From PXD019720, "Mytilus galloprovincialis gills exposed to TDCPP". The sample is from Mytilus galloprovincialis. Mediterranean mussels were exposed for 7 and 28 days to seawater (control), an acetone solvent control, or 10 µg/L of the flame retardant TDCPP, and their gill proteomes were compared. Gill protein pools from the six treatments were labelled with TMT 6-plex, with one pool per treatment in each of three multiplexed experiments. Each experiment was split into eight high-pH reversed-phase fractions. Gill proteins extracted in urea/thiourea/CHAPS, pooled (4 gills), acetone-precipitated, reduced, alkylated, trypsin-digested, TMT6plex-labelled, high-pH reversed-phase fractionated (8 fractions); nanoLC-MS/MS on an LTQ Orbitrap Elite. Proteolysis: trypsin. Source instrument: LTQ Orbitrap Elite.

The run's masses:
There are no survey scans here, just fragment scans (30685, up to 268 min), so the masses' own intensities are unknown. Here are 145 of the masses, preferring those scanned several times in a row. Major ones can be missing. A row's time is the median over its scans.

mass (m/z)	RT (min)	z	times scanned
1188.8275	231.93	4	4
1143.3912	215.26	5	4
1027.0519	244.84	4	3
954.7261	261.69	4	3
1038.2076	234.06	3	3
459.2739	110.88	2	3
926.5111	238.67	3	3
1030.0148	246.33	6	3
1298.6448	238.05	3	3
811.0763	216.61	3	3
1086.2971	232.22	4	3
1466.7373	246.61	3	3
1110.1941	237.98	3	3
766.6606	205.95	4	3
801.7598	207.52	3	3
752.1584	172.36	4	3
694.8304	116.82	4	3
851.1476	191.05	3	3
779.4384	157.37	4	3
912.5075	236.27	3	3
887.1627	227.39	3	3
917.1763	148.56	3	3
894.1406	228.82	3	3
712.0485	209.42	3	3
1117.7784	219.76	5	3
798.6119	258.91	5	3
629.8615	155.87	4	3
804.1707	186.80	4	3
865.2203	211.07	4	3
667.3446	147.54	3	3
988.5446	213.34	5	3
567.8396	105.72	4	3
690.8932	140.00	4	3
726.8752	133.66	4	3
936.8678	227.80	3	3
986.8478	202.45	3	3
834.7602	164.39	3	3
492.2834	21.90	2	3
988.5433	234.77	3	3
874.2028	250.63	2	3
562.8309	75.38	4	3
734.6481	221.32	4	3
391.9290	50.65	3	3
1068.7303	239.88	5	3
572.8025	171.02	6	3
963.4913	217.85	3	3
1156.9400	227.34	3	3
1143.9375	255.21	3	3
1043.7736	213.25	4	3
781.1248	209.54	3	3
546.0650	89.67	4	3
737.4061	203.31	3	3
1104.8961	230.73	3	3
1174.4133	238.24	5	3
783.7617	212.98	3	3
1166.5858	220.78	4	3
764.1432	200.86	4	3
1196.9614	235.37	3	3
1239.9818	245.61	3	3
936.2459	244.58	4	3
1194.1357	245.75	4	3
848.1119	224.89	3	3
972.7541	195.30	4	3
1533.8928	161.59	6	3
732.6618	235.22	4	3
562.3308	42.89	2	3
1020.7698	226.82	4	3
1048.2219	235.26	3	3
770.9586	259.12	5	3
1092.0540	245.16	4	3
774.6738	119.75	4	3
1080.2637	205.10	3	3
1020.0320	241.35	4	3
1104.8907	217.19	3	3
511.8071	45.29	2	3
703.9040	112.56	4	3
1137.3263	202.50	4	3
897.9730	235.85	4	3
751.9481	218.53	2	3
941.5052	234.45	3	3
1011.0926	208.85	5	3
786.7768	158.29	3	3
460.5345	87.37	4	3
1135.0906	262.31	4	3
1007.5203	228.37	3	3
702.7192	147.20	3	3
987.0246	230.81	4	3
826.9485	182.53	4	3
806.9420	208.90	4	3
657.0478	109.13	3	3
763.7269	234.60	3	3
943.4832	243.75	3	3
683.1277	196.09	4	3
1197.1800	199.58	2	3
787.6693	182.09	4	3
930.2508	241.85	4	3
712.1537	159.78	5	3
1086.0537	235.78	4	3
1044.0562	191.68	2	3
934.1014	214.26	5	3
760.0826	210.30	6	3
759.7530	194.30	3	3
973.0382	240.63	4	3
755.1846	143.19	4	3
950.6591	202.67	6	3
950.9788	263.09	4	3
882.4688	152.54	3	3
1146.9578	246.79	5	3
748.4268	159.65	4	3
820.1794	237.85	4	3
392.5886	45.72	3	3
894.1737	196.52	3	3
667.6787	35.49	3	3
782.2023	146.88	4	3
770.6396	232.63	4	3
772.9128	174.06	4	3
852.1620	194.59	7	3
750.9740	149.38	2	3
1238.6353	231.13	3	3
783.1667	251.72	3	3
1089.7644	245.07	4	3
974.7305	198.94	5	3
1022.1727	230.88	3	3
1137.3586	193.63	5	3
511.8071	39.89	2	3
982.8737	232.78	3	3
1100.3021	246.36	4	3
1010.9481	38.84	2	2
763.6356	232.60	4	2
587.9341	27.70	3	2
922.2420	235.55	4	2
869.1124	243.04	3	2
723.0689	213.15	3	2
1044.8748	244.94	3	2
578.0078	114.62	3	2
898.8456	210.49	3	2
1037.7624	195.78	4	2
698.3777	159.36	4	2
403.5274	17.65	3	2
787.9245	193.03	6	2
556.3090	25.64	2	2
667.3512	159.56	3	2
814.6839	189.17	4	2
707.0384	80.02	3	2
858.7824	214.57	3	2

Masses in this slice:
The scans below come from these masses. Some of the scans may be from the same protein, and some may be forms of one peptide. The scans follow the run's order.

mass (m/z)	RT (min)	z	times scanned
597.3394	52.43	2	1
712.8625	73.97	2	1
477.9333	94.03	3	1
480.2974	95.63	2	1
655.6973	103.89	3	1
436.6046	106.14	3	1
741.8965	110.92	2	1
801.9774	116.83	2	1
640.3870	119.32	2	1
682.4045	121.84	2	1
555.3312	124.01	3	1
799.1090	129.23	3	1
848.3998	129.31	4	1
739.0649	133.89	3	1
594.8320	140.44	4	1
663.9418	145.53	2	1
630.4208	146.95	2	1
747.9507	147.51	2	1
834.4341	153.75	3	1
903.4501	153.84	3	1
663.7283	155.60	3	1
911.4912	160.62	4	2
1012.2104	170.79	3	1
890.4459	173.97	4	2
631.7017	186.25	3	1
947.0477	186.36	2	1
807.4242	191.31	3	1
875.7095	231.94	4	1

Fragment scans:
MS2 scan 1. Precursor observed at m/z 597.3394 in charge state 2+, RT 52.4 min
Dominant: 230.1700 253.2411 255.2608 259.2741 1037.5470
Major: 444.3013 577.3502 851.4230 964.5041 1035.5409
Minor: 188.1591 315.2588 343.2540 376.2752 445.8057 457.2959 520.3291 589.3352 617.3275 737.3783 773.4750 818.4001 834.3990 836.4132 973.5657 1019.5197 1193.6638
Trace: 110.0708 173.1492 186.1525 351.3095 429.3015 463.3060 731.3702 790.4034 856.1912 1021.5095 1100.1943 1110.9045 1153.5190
Peak annotations:
m/z 230.1700: whole tag
m/z 315.2588: a1
m/z 343.2540: b1
m/z 376.2752: y1
m/z 429.3015: a2
m/z 457.2959: b2
m/z 463.3060: y2
m/z 520.3291: y3
m/z 577.3502: y4
m/z 589.3352: a3
m/z 617.3275: b3
m/z 731.3702: b5
m/z 737.3783: y5
m/z 790.4034: a6
m/z 818.4001: b6
m/z 834.3990: y6-NH3
m/z 851.4230: y6
m/z 1193.6638: parent
First choice: [TMT6plex]-LNC[Carbamidomethyl]GGSK[TMT6plex] (high)

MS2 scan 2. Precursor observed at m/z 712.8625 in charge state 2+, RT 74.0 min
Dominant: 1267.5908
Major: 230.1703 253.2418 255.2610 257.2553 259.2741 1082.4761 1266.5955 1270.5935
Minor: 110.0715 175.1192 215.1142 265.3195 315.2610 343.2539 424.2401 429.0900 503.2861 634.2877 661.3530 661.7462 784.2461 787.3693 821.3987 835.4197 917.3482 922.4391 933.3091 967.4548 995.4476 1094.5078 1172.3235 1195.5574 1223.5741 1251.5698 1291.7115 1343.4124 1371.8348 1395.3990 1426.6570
Peak annotations:
m/z 175.1192: y1
m/z 215.1142: y2-NH3
m/z 230.1703: whole tag
m/z 315.2610: a1
m/z 343.2539: b1
m/z 503.2861: b2
m/z 661.3530: b4
m/z 821.3987: y8
m/z 835.4197: b6
m/z 922.4391: y9
m/z 967.4548: a7
m/z 995.4476: b7
m/z 1082.4761: y10
m/z 1094.5078: b8
First choice: [TMT6plex]-IC[Carbamidomethyl]TGSSC[Carbamidomethyl]VVGR (high)

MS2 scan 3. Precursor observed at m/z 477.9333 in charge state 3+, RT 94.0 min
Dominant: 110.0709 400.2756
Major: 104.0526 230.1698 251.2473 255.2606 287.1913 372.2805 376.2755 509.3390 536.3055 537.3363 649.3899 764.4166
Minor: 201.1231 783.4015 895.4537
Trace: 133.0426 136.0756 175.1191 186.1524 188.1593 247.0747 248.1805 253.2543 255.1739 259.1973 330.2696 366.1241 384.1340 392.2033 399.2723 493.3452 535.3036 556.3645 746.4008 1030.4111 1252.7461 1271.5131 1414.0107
Peak annotations:
m/z 104.0526: Imm-M
m/z 110.0709: Imm-H
m/z 133.0426: Imm-C(cam)
m/z 230.1698: whole tag
m/z 247.0747: int. MD
m/z 259.1973: a1
m/z 287.1913: b1
m/z 372.2805: a2
m/z 376.2755: y1
m/z 384.1340: int. HMD
m/z 392.2033: b5++
m/z 400.2756: b2
m/z 509.3390: a3
m/z 536.3055: y2
m/z 537.3363: b3
m/z 649.3899: y3
m/z 746.4008: y4-H2O
m/z 764.4166: y4
m/z 783.4015: b5
m/z 895.4537: y5
First choice: [TMT6plex]-GLHMDLC[Carbamidomethyl]K[TMT6plex] (high)

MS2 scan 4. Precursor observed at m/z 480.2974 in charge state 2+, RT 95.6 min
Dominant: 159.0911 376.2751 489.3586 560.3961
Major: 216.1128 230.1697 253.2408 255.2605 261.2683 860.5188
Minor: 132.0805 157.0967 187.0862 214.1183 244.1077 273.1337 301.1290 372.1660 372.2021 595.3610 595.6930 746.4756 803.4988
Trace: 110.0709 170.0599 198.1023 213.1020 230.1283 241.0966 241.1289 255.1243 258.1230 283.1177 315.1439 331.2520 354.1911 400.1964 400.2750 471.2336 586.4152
Peak annotations:
m/z 157.0967: b2
m/z 159.0911: Imm-W
m/z 214.1183: b3
m/z 216.1128: int. GW-CO
m/z 230.1283: int. WA-CO
m/z 230.1697: whole tag
m/z 244.1077: int. GW
m/z 258.1230: int. WA
m/z 301.1290: int. GGW
m/z 315.1439: int. GWA
m/z 372.1660: int. GGWA
m/z 372.2021: a4
m/z 376.2751: y1
m/z 400.1964: b4
m/z 471.2336: b5
m/z 489.3586: y2
m/z 560.3961: y3
m/z 746.4756: y4
m/z 803.4988: y5
m/z 860.5188: y6
First choice: VGGWALK[TMT6plex] (high)

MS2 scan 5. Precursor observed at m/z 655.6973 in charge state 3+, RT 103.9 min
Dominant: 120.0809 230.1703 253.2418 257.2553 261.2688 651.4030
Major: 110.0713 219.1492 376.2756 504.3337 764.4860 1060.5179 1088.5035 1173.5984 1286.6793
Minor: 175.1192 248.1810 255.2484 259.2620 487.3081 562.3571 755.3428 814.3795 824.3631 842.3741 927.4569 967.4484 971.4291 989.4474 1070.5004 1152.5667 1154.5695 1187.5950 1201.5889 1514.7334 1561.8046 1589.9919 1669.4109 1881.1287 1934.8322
Peak annotations:
m/z 120.0809: Imm-F
m/z 219.1492: a2
m/z 230.1703: whole tag
m/z 376.2756: y1
m/z 487.3081: y2-NH3
m/z 504.3337: y2
m/z 651.4030: y3
m/z 764.4860: y4
m/z 1060.5179: a10
m/z 1070.5004: b10-H2O
m/z 1088.5035: b10
m/z 1173.5984: a11
m/z 1201.5889: b11
First choice: VFEGNRPSNSILFQK[TMT6plex] (fairly high)

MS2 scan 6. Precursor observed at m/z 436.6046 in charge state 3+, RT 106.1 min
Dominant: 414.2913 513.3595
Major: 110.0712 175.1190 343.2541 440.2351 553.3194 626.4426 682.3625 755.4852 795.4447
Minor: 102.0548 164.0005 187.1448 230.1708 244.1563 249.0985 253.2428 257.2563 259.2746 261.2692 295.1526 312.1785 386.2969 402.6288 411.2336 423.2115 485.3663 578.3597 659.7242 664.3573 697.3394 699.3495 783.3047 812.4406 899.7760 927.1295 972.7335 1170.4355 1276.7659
Peak annotations:
m/z 102.0548: Imm-E
m/z 110.0712: Imm-H
m/z 175.1190: y1
m/z 230.1708: whole tag
m/z 295.1526: y2-NH3
m/z 312.1785: y2
m/z 343.2541: b1
m/z 386.2969: a2
m/z 414.2913: b2
m/z 423.2115: y3-NH3
m/z 440.2351: y3
m/z 485.3663: a3
m/z 513.3595: b3
m/z 553.3194: y4
m/z 626.4426: b4
m/z 664.3573: y5-H2O
m/z 682.3625: y5
m/z 755.4852: b5
m/z 795.4447: y6
First choice: [TMT6plex]-LAVLELQHR (high)

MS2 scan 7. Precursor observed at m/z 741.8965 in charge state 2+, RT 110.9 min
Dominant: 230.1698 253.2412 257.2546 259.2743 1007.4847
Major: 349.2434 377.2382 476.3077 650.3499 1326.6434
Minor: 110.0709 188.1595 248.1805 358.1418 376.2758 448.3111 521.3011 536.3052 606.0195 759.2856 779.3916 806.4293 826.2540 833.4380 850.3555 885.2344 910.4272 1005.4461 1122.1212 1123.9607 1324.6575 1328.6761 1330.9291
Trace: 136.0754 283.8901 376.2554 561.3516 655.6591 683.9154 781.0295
Peak annotations:
m/z 230.1698: whole tag
m/z 349.2434: a1
m/z 358.1418: int. PME
m/z 376.2758: y1
m/z 377.2382: b1
m/z 448.3111: a2
m/z 476.3077: b2
m/z 536.3052: y2
m/z 650.3499: y3
m/z 779.3916: y4
m/z 833.4380: b5
m/z 910.4272: y5
m/z 1007.4847: y6
First choice: [TMT6plex]-FVPMENC[Carbamidomethyl]K[TMT6plex] (high)

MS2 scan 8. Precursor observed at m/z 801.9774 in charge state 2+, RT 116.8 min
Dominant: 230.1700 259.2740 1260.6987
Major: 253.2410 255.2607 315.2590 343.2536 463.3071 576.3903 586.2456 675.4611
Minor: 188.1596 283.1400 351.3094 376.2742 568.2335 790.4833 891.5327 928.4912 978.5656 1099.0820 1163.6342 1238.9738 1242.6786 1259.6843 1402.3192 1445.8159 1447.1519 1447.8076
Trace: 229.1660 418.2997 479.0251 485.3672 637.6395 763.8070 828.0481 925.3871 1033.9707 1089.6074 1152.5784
Peak annotations:
m/z 230.1700: whole tag
m/z 283.1400: int. PGQ
m/z 315.2590: a1
m/z 343.2536: b1
m/z 376.2742: y1
m/z 463.3071: y2
m/z 576.3903: y3
m/z 586.2456: int. PGQSTD
m/z 675.4611: y4
m/z 790.4833: y5
m/z 891.5327: y6
m/z 928.4912: b7
m/z 978.5656: y7
m/z 1163.6342: y9
m/z 1242.6786: y10-H2O
m/z 1260.6987: y10
First choice: [TMT6plex]-IPGQSTDVLSK[TMT6plex] (high)

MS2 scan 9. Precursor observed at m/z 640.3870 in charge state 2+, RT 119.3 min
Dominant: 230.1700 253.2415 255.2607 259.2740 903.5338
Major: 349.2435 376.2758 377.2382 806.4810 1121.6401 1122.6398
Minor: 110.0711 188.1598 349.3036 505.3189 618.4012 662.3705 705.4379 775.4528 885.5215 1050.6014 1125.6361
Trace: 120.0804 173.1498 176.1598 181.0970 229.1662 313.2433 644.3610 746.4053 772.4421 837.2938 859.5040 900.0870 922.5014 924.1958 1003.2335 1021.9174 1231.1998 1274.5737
Peak annotations:
m/z 120.0804: Imm-F
m/z 230.1700: whole tag
m/z 349.2435: a1
m/z 376.2758: y1
m/z 377.2382: b1
m/z 505.3189: y2
m/z 618.4012: y3
m/z 644.3610: b4-H2O
m/z 662.3705: b4
m/z 705.4379: y4
m/z 775.4528: b5
m/z 806.4810: y5
m/z 885.5215: y6-H2O
m/z 903.5338: y6
First choice: [TMT6plex]-FPTSLEK[TMT6plex] (high)

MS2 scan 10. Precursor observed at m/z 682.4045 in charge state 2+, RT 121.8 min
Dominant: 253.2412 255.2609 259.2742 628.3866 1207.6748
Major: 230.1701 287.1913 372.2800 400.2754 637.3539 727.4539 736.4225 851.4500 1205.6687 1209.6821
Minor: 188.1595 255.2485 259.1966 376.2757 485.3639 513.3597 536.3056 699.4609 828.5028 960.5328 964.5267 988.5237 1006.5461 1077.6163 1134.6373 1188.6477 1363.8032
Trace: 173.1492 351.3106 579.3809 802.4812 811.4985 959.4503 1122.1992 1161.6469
Peak annotations:
m/z 230.1701: whole tag
m/z 259.1966: a1
m/z 287.1913: b1
m/z 372.2800: a2
m/z 376.2757: y1
m/z 400.2754: b2
m/z 485.3639: a3
m/z 513.3597: b3
m/z 536.3056: y2
m/z 628.3866: b4
m/z 637.3539: y3
m/z 699.4609: a5
m/z 727.4539: b5
m/z 736.4225: y4
m/z 828.5028: b6
m/z 851.4500: y5
m/z 960.5328: a7
m/z 964.5267: y6
m/z 988.5237: b7
m/z 1077.6163: y7
m/z 1363.8032: parent
First choice: [TMT6plex]-GLLDVTC[Carbamidomethyl]K[TMT6plex] (high)

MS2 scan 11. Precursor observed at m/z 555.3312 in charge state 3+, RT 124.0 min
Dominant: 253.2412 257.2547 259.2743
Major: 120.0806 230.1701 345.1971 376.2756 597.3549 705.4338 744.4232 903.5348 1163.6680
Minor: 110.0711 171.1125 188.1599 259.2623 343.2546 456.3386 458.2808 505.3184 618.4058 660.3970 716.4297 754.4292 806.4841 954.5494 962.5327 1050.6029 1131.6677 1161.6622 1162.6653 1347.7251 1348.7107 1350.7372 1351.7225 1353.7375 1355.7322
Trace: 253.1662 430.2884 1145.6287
Compared with scan 9, the neutral mass is about 384.21 Da heavier. The peaks in common include scan 9's y1, y2, y3, y4, y5 and y6.
Peak annotations:
m/z 120.0806: Imm-F
m/z 230.1701: whole tag
m/z 253.1662: y2++
m/z 345.1971: b1
m/z 376.2756: y1
m/z 430.2884: a2
m/z 458.2808: b2
m/z 505.3184: y2
m/z 597.3549: b3-NH3
m/z 618.4058: y3
m/z 660.3970: y9++
m/z 705.4338: y4
m/z 744.4232: b4-NH3
m/z 806.4841: y5
m/z 903.5348: y6
m/z 1050.6029: y7
First choice: [TMT6plex]-DIRFPTSLEK[TMT6plex] (high)

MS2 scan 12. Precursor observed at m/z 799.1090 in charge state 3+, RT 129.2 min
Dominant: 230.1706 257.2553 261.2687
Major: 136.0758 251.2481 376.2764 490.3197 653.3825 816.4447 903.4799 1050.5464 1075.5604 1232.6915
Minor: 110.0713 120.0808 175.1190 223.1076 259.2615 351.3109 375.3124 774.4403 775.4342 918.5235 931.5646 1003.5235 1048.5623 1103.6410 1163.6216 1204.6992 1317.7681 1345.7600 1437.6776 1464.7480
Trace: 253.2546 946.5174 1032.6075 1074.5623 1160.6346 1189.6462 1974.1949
Peak annotations:
m/z 120.0808: Imm-F
m/z 136.0758: Imm-Y
m/z 230.1706: whole tag
m/z 376.2764: y1
m/z 490.3197: y2
m/z 653.3825: y3
m/z 816.4447: y4
m/z 903.4799: y5
m/z 931.5646: b4
m/z 1032.6075: b5
m/z 1050.5464: y6
m/z 1103.6410: b6
m/z 1163.6216: y7
m/z 1204.6992: a7
m/z 1232.6915: b7
m/z 1345.7600: b8
m/z 1464.7480: y10
First choice: [TMT6plex]-TK[TMT6plex]QDTAEIFSYYNK[TMT6plex] (high)

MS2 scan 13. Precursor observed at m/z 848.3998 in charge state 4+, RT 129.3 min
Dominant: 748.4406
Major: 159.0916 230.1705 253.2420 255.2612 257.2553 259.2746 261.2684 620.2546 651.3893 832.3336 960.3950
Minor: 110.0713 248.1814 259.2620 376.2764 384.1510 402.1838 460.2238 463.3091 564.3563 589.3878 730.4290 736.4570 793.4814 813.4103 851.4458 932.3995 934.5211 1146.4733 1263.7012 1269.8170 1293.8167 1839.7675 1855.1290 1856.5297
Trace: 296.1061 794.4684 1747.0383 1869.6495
Peak annotations:
m/z 110.0713: Imm-H
m/z 159.0916: Imm-W
m/z 230.1705: whole tag
m/z 376.2764: y1
m/z 460.2238: b2
m/z 463.3091: y2
m/z 564.3563: y3
m/z 620.2546: b3
m/z 651.3893: y4
m/z 730.4290: y5-H2O
m/z 748.4406: y5
m/z 832.3336: b5
m/z 932.3995: a6
m/z 934.5211: y6
m/z 960.3950: b6
m/z 1146.4733: b7
First choice: [TMT6plex]-DDC[Carbamidomethyl]PDQWSQYK[TMT6plex]DHC[Carbamidomethyl]YWPSTSK[TMT6plex] (high)

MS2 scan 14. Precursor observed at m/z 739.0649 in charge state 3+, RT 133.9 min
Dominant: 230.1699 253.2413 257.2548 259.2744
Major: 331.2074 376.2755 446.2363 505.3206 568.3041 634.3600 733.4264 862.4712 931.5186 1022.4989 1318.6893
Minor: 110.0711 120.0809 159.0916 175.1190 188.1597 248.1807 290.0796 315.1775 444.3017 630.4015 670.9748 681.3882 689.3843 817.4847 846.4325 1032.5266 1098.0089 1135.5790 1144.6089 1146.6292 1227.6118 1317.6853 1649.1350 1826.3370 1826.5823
Peak annotations:
m/z 110.0711: Imm-H
m/z 230.1699: whole tag
m/z 376.2755: y1
m/z 505.3206: y2
m/z 568.3041: b3
m/z 634.3600: y3
m/z 681.3882: b4
m/z 733.4264: y4
m/z 862.4712: y5
m/z 1022.4989: y6
m/z 1135.5790: y7
First choice: [TMT6plex]-NSHLTNALLC[Carbamidomethyl]EVEEK[TMT6plex] (high)

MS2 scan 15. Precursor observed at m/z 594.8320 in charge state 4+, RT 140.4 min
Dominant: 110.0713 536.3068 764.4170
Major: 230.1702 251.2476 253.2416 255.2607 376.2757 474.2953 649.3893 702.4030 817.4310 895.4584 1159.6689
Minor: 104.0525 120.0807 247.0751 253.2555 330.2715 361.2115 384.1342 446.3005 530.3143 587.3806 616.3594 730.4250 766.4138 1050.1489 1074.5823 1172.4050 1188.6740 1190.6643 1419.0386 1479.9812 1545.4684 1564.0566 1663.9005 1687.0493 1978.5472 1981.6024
Against scan 3, this peptide measures about 944.52 Da heavier. The peaks in common include that scan's y1, y2, y3, y4 and y5.
Peak annotations:
m/z 104.0525: Imm-M
m/z 110.0713: Imm-H
m/z 230.1702: whole tag
m/z 247.0751: int. MD
m/z 361.2115: b1
m/z 376.2757: y1
m/z 384.1342: int. HMD
m/z 446.3005: a2
m/z 474.2953: b2
m/z 530.3143: int. DK[TMT6plex]G
m/z 536.3068: y2
m/z 587.3806: b3
m/z 616.3594: b7++
m/z 649.3893: y3
m/z 702.4030: b4
m/z 764.4170: y4
m/z 817.4310: b5
m/z 895.4584: y5
First choice: [TMT6plex]-MLIDDK[TMT6plex]GLHMDLC[Carbamidomethyl]K[TMT6plex] (high)

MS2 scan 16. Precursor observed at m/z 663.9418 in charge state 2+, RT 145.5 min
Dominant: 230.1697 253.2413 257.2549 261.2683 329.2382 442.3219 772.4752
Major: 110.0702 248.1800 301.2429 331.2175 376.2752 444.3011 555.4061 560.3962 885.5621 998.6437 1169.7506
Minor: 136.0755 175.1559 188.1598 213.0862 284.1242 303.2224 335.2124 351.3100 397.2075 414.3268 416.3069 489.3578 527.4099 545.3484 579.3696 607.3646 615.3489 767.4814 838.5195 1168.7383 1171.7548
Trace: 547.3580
Peak annotations:
m/z 213.0862: int. PD
m/z 230.1697: whole tag
m/z 284.1242: int. PDA
m/z 301.2429: a1
m/z 329.2382: b1
m/z 376.2752: y1
m/z 397.2075: int. LPDA
m/z 414.3268: a2
m/z 442.3219: b2
m/z 489.3578: y2
m/z 527.4099: a3
m/z 555.4061: b3
m/z 560.3962: y3
m/z 767.4814: b5
m/z 772.4752: y5
m/z 838.5195: b6
m/z 885.5621: y6
m/z 998.6437: y7
First choice: [TMT6plex]-VILPDALK[TMT6plex] (high)

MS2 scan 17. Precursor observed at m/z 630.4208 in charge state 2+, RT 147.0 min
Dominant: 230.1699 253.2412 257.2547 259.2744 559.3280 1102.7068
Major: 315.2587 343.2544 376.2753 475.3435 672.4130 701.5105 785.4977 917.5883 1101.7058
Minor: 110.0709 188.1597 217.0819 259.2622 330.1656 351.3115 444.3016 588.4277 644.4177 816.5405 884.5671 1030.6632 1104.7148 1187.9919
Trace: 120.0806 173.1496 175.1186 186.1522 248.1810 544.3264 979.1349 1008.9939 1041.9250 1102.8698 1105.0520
Peak annotations:
m/z 230.1699: whole tag
m/z 315.2587: a1
m/z 330.1656: int. TDL
m/z 343.2544: b1
m/z 376.2753: y1
m/z 444.3016: b2
m/z 475.3435: y2
m/z 559.3280: b3
m/z 588.4277: y3
m/z 644.4177: a4
m/z 672.4130: b4
m/z 701.5105: y4
m/z 785.4977: b5
m/z 816.5405: y5
m/z 884.5671: b6
m/z 917.5883: y6
First choice: [TMT6plex]-ITDLIVK[TMT6plex] (fairly high)

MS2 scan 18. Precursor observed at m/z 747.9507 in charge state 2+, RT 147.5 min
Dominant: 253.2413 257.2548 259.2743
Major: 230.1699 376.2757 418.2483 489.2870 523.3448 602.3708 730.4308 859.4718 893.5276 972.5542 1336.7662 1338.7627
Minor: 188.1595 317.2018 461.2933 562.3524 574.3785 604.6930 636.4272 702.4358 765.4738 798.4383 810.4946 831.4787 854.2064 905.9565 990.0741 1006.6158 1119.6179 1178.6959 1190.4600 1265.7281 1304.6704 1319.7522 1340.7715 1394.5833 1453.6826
Peak annotations:
m/z 230.1699: whole tag
m/z 317.2018: b1
m/z 376.2757: y1
m/z 523.3448: y2
m/z 636.4272: y3
m/z 702.4358: a5
m/z 730.4308: b5
m/z 765.4738: y4
m/z 831.4787: a6
m/z 859.4718: b6
m/z 972.5542: b7
m/z 1119.6179: b8
m/z 1178.6959: y8
First choice: [TMT6plex]-SLNVSEIFK[TMT6plex] (high)

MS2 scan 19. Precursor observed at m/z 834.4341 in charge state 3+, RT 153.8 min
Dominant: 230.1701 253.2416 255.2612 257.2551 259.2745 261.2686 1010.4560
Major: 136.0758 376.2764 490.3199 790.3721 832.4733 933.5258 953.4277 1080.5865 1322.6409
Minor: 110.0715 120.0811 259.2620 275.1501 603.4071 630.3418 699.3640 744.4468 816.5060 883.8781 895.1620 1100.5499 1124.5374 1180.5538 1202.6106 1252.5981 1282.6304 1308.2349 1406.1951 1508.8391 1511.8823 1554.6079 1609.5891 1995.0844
Peak annotations:
m/z 120.0811: Imm-F
m/z 136.0758: Imm-Y
m/z 230.1701: whole tag
m/z 376.2764: y1
m/z 490.3199: y2
m/z 603.4071: y3
m/z 630.3418: b4
m/z 790.3721: b5
m/z 832.4733: y5
m/z 933.5258: y6
m/z 953.4277: b6
m/z 1010.4560: b7
m/z 1080.5865: y7
m/z 1180.5538: b9
m/z 1322.6409: b11
First choice: [TMT6plex]-ANNTC[Carbamidomethyl]YGLGAAVFTNDINK[TMT6plex] (high)

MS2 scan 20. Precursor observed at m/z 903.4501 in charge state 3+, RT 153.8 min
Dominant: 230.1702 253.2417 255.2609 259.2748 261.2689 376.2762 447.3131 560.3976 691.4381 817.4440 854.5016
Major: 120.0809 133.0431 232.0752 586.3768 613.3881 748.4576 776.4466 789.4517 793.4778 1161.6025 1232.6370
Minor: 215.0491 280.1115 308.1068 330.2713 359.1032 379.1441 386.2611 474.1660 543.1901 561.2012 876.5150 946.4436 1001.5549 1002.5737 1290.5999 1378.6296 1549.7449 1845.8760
Peak annotations:
m/z 120.0809: Imm-F
m/z 133.0431: Imm-C(cam)
m/z 230.1702: whole tag
m/z 232.0752: b2
m/z 280.1115: int. C[Carbamidomethyl]F-CO
m/z 308.1068: int. C[Carbamidomethyl]F
m/z 376.2762: y1
m/z 379.1441: int. AC[Carbamidomethyl]F
m/z 447.3131: y2
m/z 474.1660: int. PSC[Carbamidomethyl]E
m/z 560.3976: y3
m/z 561.2012: int. PSC[Carbamidomethyl]ES
m/z 586.3768: int. LDK[TMT6plex]
m/z 691.4381: y4
m/z 789.4517: a5
m/z 817.4440: b5
m/z 854.5016: y5
m/z 946.4436: y14++
m/z 1161.6025: y7
m/z 1232.6370: y8
m/z 1290.5999: b9
First choice: AC[Carbamidomethyl]LDK[TMT6plex]PSC[Carbamidomethyl]ESVAC[Carbamidomethyl]FYMLAK[TMT6plex] (high)

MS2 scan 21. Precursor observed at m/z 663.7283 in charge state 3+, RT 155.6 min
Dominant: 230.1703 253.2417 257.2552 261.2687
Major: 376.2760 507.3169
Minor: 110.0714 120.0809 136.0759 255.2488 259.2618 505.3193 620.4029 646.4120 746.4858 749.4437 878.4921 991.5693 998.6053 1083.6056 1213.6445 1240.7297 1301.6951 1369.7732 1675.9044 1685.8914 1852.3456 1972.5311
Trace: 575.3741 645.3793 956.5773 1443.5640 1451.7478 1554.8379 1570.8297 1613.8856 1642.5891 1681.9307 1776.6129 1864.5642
Peak annotations:
m/z 120.0809: Imm-F
m/z 136.0759: Imm-Y
m/z 230.1703: whole tag
m/z 376.2760: y1
m/z 507.3169: y2
m/z 620.4029: y3
m/z 749.4437: y4
m/z 878.4921: y5
m/z 991.5693: y6
m/z 998.6053: b4
m/z 1240.7297: b6
m/z 1301.6951: y8
m/z 1369.7732: b7
m/z 1613.8856: b9
First choice: [TMT6plex]-TK[TMT6plex]YFIEEIMK[TMT6plex] (high)

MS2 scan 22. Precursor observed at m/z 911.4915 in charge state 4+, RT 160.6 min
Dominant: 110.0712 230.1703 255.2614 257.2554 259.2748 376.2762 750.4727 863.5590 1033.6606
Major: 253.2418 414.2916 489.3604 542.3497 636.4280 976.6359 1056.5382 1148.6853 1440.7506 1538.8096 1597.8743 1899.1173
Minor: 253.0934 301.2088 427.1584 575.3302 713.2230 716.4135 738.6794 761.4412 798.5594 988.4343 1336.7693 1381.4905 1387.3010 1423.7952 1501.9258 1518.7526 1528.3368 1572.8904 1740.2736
Peak annotations:
m/z 110.0712: Imm-H
m/z 230.1703: whole tag
m/z 253.0934: int. HD
m/z 301.2088: b1
m/z 376.2762: y1
m/z 414.2916: b2
m/z 427.1584: int. SSHD
m/z 489.3604: y2
m/z 542.3497: b3
m/z 636.4280: y3
m/z 750.4727: y4
m/z 863.5590: y5
m/z 976.6359: y6
m/z 1033.6606: y7
m/z 1148.6853: y8
m/z 1336.7693: y10
m/z 1423.7952: y11
m/z 1538.8096: y12
m/z 1597.8743: b10
First choice: [TMT6plex]-AIQPELK[TMT6plex]DEDPVSSHDSSTN[Deamidated]GLINFIK[TMT6plex] (high)

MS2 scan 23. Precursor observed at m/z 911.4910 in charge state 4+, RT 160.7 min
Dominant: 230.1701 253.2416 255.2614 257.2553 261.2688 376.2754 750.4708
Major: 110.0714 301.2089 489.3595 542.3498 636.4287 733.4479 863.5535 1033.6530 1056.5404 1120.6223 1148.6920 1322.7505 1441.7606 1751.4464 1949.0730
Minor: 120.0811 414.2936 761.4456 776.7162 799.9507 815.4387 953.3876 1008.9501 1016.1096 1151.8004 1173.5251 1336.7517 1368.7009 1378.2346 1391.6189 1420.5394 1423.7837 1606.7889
The same precursor as scan 22 and at about the same time. The peaks in common include that scan's y2, y3, y4, y5, y7, y8, y10 and y11.
Peak annotations:
m/z 110.0714: Imm-H
m/z 120.0811: Imm-F
m/z 230.1701: whole tag
m/z 301.2089: b1
m/z 376.2754: y1
m/z 414.2936: b2
m/z 489.3595: y2
m/z 542.3498: b3
m/z 636.4287: y3
m/z 733.4479: y4-NH3
m/z 750.4708: y4
m/z 863.5535: y5
m/z 1033.6530: y7
m/z 1148.6920: y8
m/z 1336.7517: y10
m/z 1423.7837: y11
First choice: [TMT6plex]-AIQPELK[TMT6plex]DEDPVSSHDSSTN[Deamidated]GLINFIK[TMT6plex] (fairly high)

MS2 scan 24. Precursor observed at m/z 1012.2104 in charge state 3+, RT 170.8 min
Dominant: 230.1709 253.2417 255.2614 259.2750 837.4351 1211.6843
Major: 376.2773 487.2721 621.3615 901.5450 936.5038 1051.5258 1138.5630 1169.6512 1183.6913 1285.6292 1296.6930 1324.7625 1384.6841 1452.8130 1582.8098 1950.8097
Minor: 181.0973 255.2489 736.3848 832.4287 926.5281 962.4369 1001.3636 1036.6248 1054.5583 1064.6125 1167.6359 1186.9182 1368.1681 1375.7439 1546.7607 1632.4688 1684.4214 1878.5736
Peak annotations:
m/z 230.1709: whole tag
m/z 376.2773: y1
m/z 487.2721: b3
m/z 621.3615: y3
m/z 736.3848: y4
m/z 837.4351: y5
m/z 901.5450: b5
m/z 936.5038: y6
m/z 1036.6248: a6
m/z 1051.5258: y7
m/z 1064.6125: b6
m/z 1138.5630: y8
m/z 1183.6913: a7
m/z 1211.6843: b7
m/z 1285.6292: y9
m/z 1324.7625: b8
m/z 1384.6841: y10
m/z 1452.8130: b9
m/z 1582.8098: y12
First choice: [TMT6plex]-AADK[TMT6plex]GYFIQPTVFSDVTDNMK[TMT6plex] (high)

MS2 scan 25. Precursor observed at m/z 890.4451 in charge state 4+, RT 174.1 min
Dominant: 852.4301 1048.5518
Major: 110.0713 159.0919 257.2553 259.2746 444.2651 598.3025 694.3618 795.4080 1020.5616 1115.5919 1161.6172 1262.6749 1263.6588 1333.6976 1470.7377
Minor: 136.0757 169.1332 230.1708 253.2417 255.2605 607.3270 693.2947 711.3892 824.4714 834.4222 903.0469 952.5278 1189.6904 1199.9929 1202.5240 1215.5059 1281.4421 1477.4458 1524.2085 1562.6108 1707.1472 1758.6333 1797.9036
Peak annotations:
m/z 110.0713: Imm-H
m/z 136.0757: Imm-Y
m/z 159.0919: Imm-W
m/z 230.1708: whole tag
m/z 444.2651: b2
m/z 598.3025: y5
m/z 607.3270: b3
m/z 694.3618: b4
m/z 711.3892: y6
m/z 795.4080: b5
m/z 824.4714: y7
m/z 834.4222: b6-H2O
m/z 852.4301: b6
m/z 952.5278: y8
m/z 1048.5518: b8
m/z 1115.5919: y9
m/z 1161.6172: b9
m/z 1262.6749: y10
m/z 1333.6976: y11
m/z 1470.7377: y12
First choice: [TMT6plex]-VDYSTGPVIWGEPGTN[Deamidated]GQHAFYQLIHQGTR (medium); else [TMT6plex]-VDYSTGPVIWGEPGTNGQ[Deamidated]HAFYQLIHQGTR (very low)

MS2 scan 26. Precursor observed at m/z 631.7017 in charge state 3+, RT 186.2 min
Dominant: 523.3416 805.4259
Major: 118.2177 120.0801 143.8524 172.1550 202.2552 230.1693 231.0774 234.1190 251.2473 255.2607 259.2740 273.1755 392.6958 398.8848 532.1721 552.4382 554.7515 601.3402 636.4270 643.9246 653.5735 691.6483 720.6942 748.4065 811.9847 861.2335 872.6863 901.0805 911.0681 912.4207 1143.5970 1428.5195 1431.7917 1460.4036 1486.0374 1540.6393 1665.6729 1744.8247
Peak annotations:
m/z 120.0801: Imm-F
m/z 230.1693: whole tag
m/z 523.3416: y2
m/z 601.3402: b3
m/z 636.4270: y3
m/z 748.4065: b4
m/z 805.4259: b5
First choice: [TMT6plex]-EEIFGPVQQIFK[TMT6plex] (fairly high)

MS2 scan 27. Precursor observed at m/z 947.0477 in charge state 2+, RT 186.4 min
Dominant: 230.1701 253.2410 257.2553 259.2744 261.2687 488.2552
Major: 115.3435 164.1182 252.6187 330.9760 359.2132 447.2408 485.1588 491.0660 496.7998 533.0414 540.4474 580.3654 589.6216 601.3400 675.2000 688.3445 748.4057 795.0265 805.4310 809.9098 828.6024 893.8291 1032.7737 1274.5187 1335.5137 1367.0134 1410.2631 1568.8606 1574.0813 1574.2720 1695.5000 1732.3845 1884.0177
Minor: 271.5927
The same neutral mass as scan 26, at another charge and at about the same time. Shared peaks include that scan's b3, b4 and b5.
Peak annotations:
m/z 230.1701: whole tag
m/z 359.2132: b1
m/z 488.2552: b2
m/z 601.3400: b3
m/z 748.4057: b4
m/z 805.4310: b5
First choice: [TMT6plex]-EEIFGPVQQIFK[TMT6plex] (fairly high)

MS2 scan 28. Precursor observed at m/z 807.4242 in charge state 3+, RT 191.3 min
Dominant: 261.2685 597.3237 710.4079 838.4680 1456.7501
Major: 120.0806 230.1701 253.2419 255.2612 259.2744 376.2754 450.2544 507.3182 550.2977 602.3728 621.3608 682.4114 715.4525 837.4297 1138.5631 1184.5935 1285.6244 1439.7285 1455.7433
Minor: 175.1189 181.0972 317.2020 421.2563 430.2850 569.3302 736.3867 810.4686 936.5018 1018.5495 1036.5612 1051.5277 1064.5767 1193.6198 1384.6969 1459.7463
Compared with scan 24, the neutral mass is about 614.36 Da lighter. Shared peaks include that scan's y3, y4, y5, y6, y7, y8, y9 and y10. Shifted by that mass: that scan's b6 to 450.2544 (b2 here), b7 to 597.3237 (b3 here), b8 to 710.4079 (b4 here), b9 to 838.4680 (b5 here).
Peak annotations:
m/z 120.0806: Imm-F
m/z 230.1701: whole tag
m/z 376.2754: y1
m/z 450.2544: b2
m/z 507.3182: y2
m/z 569.3302: a3
m/z 597.3237: b3
m/z 621.3608: y3
m/z 682.4114: a4
m/z 710.4079: b4
m/z 736.3867: y4
m/z 810.4686: a5
m/z 837.4297: y5
m/z 838.4680: b5
m/z 936.5018: y6
m/z 1018.5495: b7-H2O
m/z 1036.5612: b7
m/z 1051.5277: y7
m/z 1138.5631: y8
m/z 1285.6244: y9
m/z 1384.6969: y10
First choice: [TMT6plex]-GYFIQPTVFSDVTDNMK[TMT6plex] (high)

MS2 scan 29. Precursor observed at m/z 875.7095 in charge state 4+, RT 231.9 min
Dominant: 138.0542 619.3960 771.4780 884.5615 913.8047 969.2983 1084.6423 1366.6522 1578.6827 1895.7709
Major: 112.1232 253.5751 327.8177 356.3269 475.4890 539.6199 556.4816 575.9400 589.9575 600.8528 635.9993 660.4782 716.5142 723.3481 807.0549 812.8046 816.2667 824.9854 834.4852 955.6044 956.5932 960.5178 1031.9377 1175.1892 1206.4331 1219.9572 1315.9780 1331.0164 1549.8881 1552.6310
Peak annotations:
m/z 619.3960: y4
m/z 771.4780: b5
m/z 834.4852: y6
m/z 884.5615: b6
m/z 955.6044: b7
m/z 1084.6423: b8
First choice: [TMT6plex]-LDSLLLAEQINNYC[Carbamidomethyl]QQIGEFSSQSVGK[TMT6plex] (low)

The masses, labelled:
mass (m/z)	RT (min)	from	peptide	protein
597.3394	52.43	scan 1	[TMT6plex]-LNC[Carbamidomethyl]GGSK[TMT6plex]	aldehyde dehydrogenase (NAD(+)) (A0A8B6DV58)
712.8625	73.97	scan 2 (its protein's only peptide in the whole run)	[TMT6plex]-IC[Carbamidomethyl]TGSSC[Carbamidomethyl]VVGR	Transglutaminase 1 (A0A8B6DTN3) (rests on one peptide)
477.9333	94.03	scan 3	[TMT6plex]-GLHMDLC[Carbamidomethyl]K[TMT6plex]	Uncharacterized protein (A0A8B6BP72)
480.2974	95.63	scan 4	VGGWALK[TMT6plex]	Uncharacterized protein (A0A8B6H9Y8)
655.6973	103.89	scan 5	VFEGNRPSNSILFQK[TMT6plex]	Glucose-6-phosphate isomerase (A0A8B6H328)
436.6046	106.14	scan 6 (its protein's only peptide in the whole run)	[TMT6plex]-LAVLELQHR	Centrosomal protein CEP290 (A0A8B6BZW1) (rests on one peptide)
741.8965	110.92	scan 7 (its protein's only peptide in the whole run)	[TMT6plex]-FVPMENC[Carbamidomethyl]K[TMT6plex]	Uncharacterized protein (A0A8B6E213) (rests on one peptide)
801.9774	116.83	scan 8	[TMT6plex]-IPGQSTDVLSK[TMT6plex]	omega-amidase (A0A8B6EJM8)
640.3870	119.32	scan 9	[TMT6plex]-FPTSLEK[TMT6plex]	L-fuconate dehydratase (A0A8B6GRW0)
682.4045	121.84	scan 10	[TMT6plex]-GLLDVTC[Carbamidomethyl]K[TMT6plex]	S-phase kinase-associated protein 1 (A0A8B6F7R2)
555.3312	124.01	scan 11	[TMT6plex]-DIRFPTSLEK[TMT6plex]	L-fuconate dehydratase (A0A8B6GRW0)
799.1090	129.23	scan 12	[TMT6plex]-TK[TMT6plex]QDTAEIFSYYNK[TMT6plex]	Ig-like domain-containing protein (A0A8B6F7C7)
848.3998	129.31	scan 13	[TMT6plex]-DDC[Carbamidomethyl]PDQWSQYK[TMT6plex]DHC[Carbamidomethyl]YWPSTSK[TMT6plex]	C-type lectin domain-containing protein (A0A3L5TS86)
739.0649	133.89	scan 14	[TMT6plex]-NSHLTNALLC[Carbamidomethyl]EVEEK[TMT6plex]	Eukaryotic translation initiation factor 3 subunit H (A0A8B6CXE3)
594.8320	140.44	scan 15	[TMT6plex]-MLIDDK[TMT6plex]GLHMDLC[Carbamidomethyl]K[TMT6plex]	Uncharacterized protein (A0A8B6BP72)
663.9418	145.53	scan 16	[TMT6plex]-VILPDALK[TMT6plex]	TIR domain-containing protein (A0A8B6CRQ5)
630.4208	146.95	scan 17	[TMT6plex]-ITDLIVK[TMT6plex]	L-fuconate dehydratase (A0A8B6GRW0)
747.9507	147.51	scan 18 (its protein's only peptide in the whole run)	[TMT6plex]-SLNVSEIFK[TMT6plex]	OTU domain-containing protein (A0A8B6DHM9) (rests on one peptide)
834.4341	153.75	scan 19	[TMT6plex]-ANNTC[Carbamidomethyl]YGLGAAVFTNDINK[TMT6plex]	aldehyde dehydrogenase (NAD(+)) (A0A8B6DV58)
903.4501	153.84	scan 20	AC[Carbamidomethyl]LDK[TMT6plex]PSC[Carbamidomethyl]ESVAC[Carbamidomethyl]FYMLAK[TMT6plex]	Uncharacterized protein (A0A8B6H9Y8)
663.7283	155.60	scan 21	[TMT6plex]-TK[TMT6plex]YFIEEIMK[TMT6plex]	UDP-glucose 4-epimerase (A0A8B6EYS4)
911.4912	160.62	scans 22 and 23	[TMT6plex]-AIQPELK[TMT6plex]DEDPVSSHDSSTN[Deamidated]GLINFIK[TMT6plex]	Glucose-6-phosphate isomerase (A0A8B6H328)
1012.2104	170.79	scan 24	[TMT6plex]-AADK[TMT6plex]GYFIQPTVFSDVTDNMK[TMT6plex]	aldehyde dehydrogenase (NAD(+)) (A0A8B6DV58)
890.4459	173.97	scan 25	[TMT6plex]-VDYSTGPVIWGEPGTN[Deamidated]GQHAFYQLIHQGTR (uncertain)	Glucose-6-phosphate isomerase (A0A8B6H328)
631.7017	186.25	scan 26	[TMT6plex]-EEIFGPVQQIFK[TMT6plex]	aldehyde dehydrogenase (NAD(+)) (A0A8B6DV58)
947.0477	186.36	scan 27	[TMT6plex]-EEIFGPVQQIFK[TMT6plex]	aldehyde dehydrogenase (NAD(+)) (A0A8B6DV58)
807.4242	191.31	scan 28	[TMT6plex]-GYFIQPTVFSDVTDNMK[TMT6plex]	aldehyde dehydrogenase (NAD(+)) (A0A8B6DV58)
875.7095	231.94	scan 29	[TMT6plex]-LDSLLLAEQINNYC[Carbamidomethyl]QQIGEFSSQSVGK[TMT6plex] (uncertain)	Eukaryotic translation initiation factor 3 subunit H (A0A8B6CXE3), if the peptide is right

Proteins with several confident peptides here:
- Scans 1, 19, 24, 26, 27 and 28: 5 peptides of aldehyde dehydrogenase (NAD(+)) (MGAL_10B092380B, A0A8B6DV58). These scans cover residues 194-221, 225-236 and 247-265 of its 338 residues.
- Scans 3 and 15: 2 peptides of Uncharacterized protein (MGAL_10B069791, A0A8B6BP72). These scans cover residues 36-49 of its 89 residues.
- Scans 4 and 20: 2 peptides of Uncharacterized protein (MGAL_10B004155, A0A8B6H9Y8). These scans cover residues 142-160 and 172-178 of its 230 residues.
- Scans 5, 22, 23 and 25: 3 peptides of Glucose-6-phosphate isomerase (MGAL_10B071331, A0A8B6H328). These scans cover residues 378-407, 474-488 and 531-557 of its 561 residues.
- Scans 9, 11 and 17: 3 peptides of L-fuconate dehydratase (MGAL_10B032926, A0A8B6GRW0). These scans cover residues 7-23 of its 393 residues.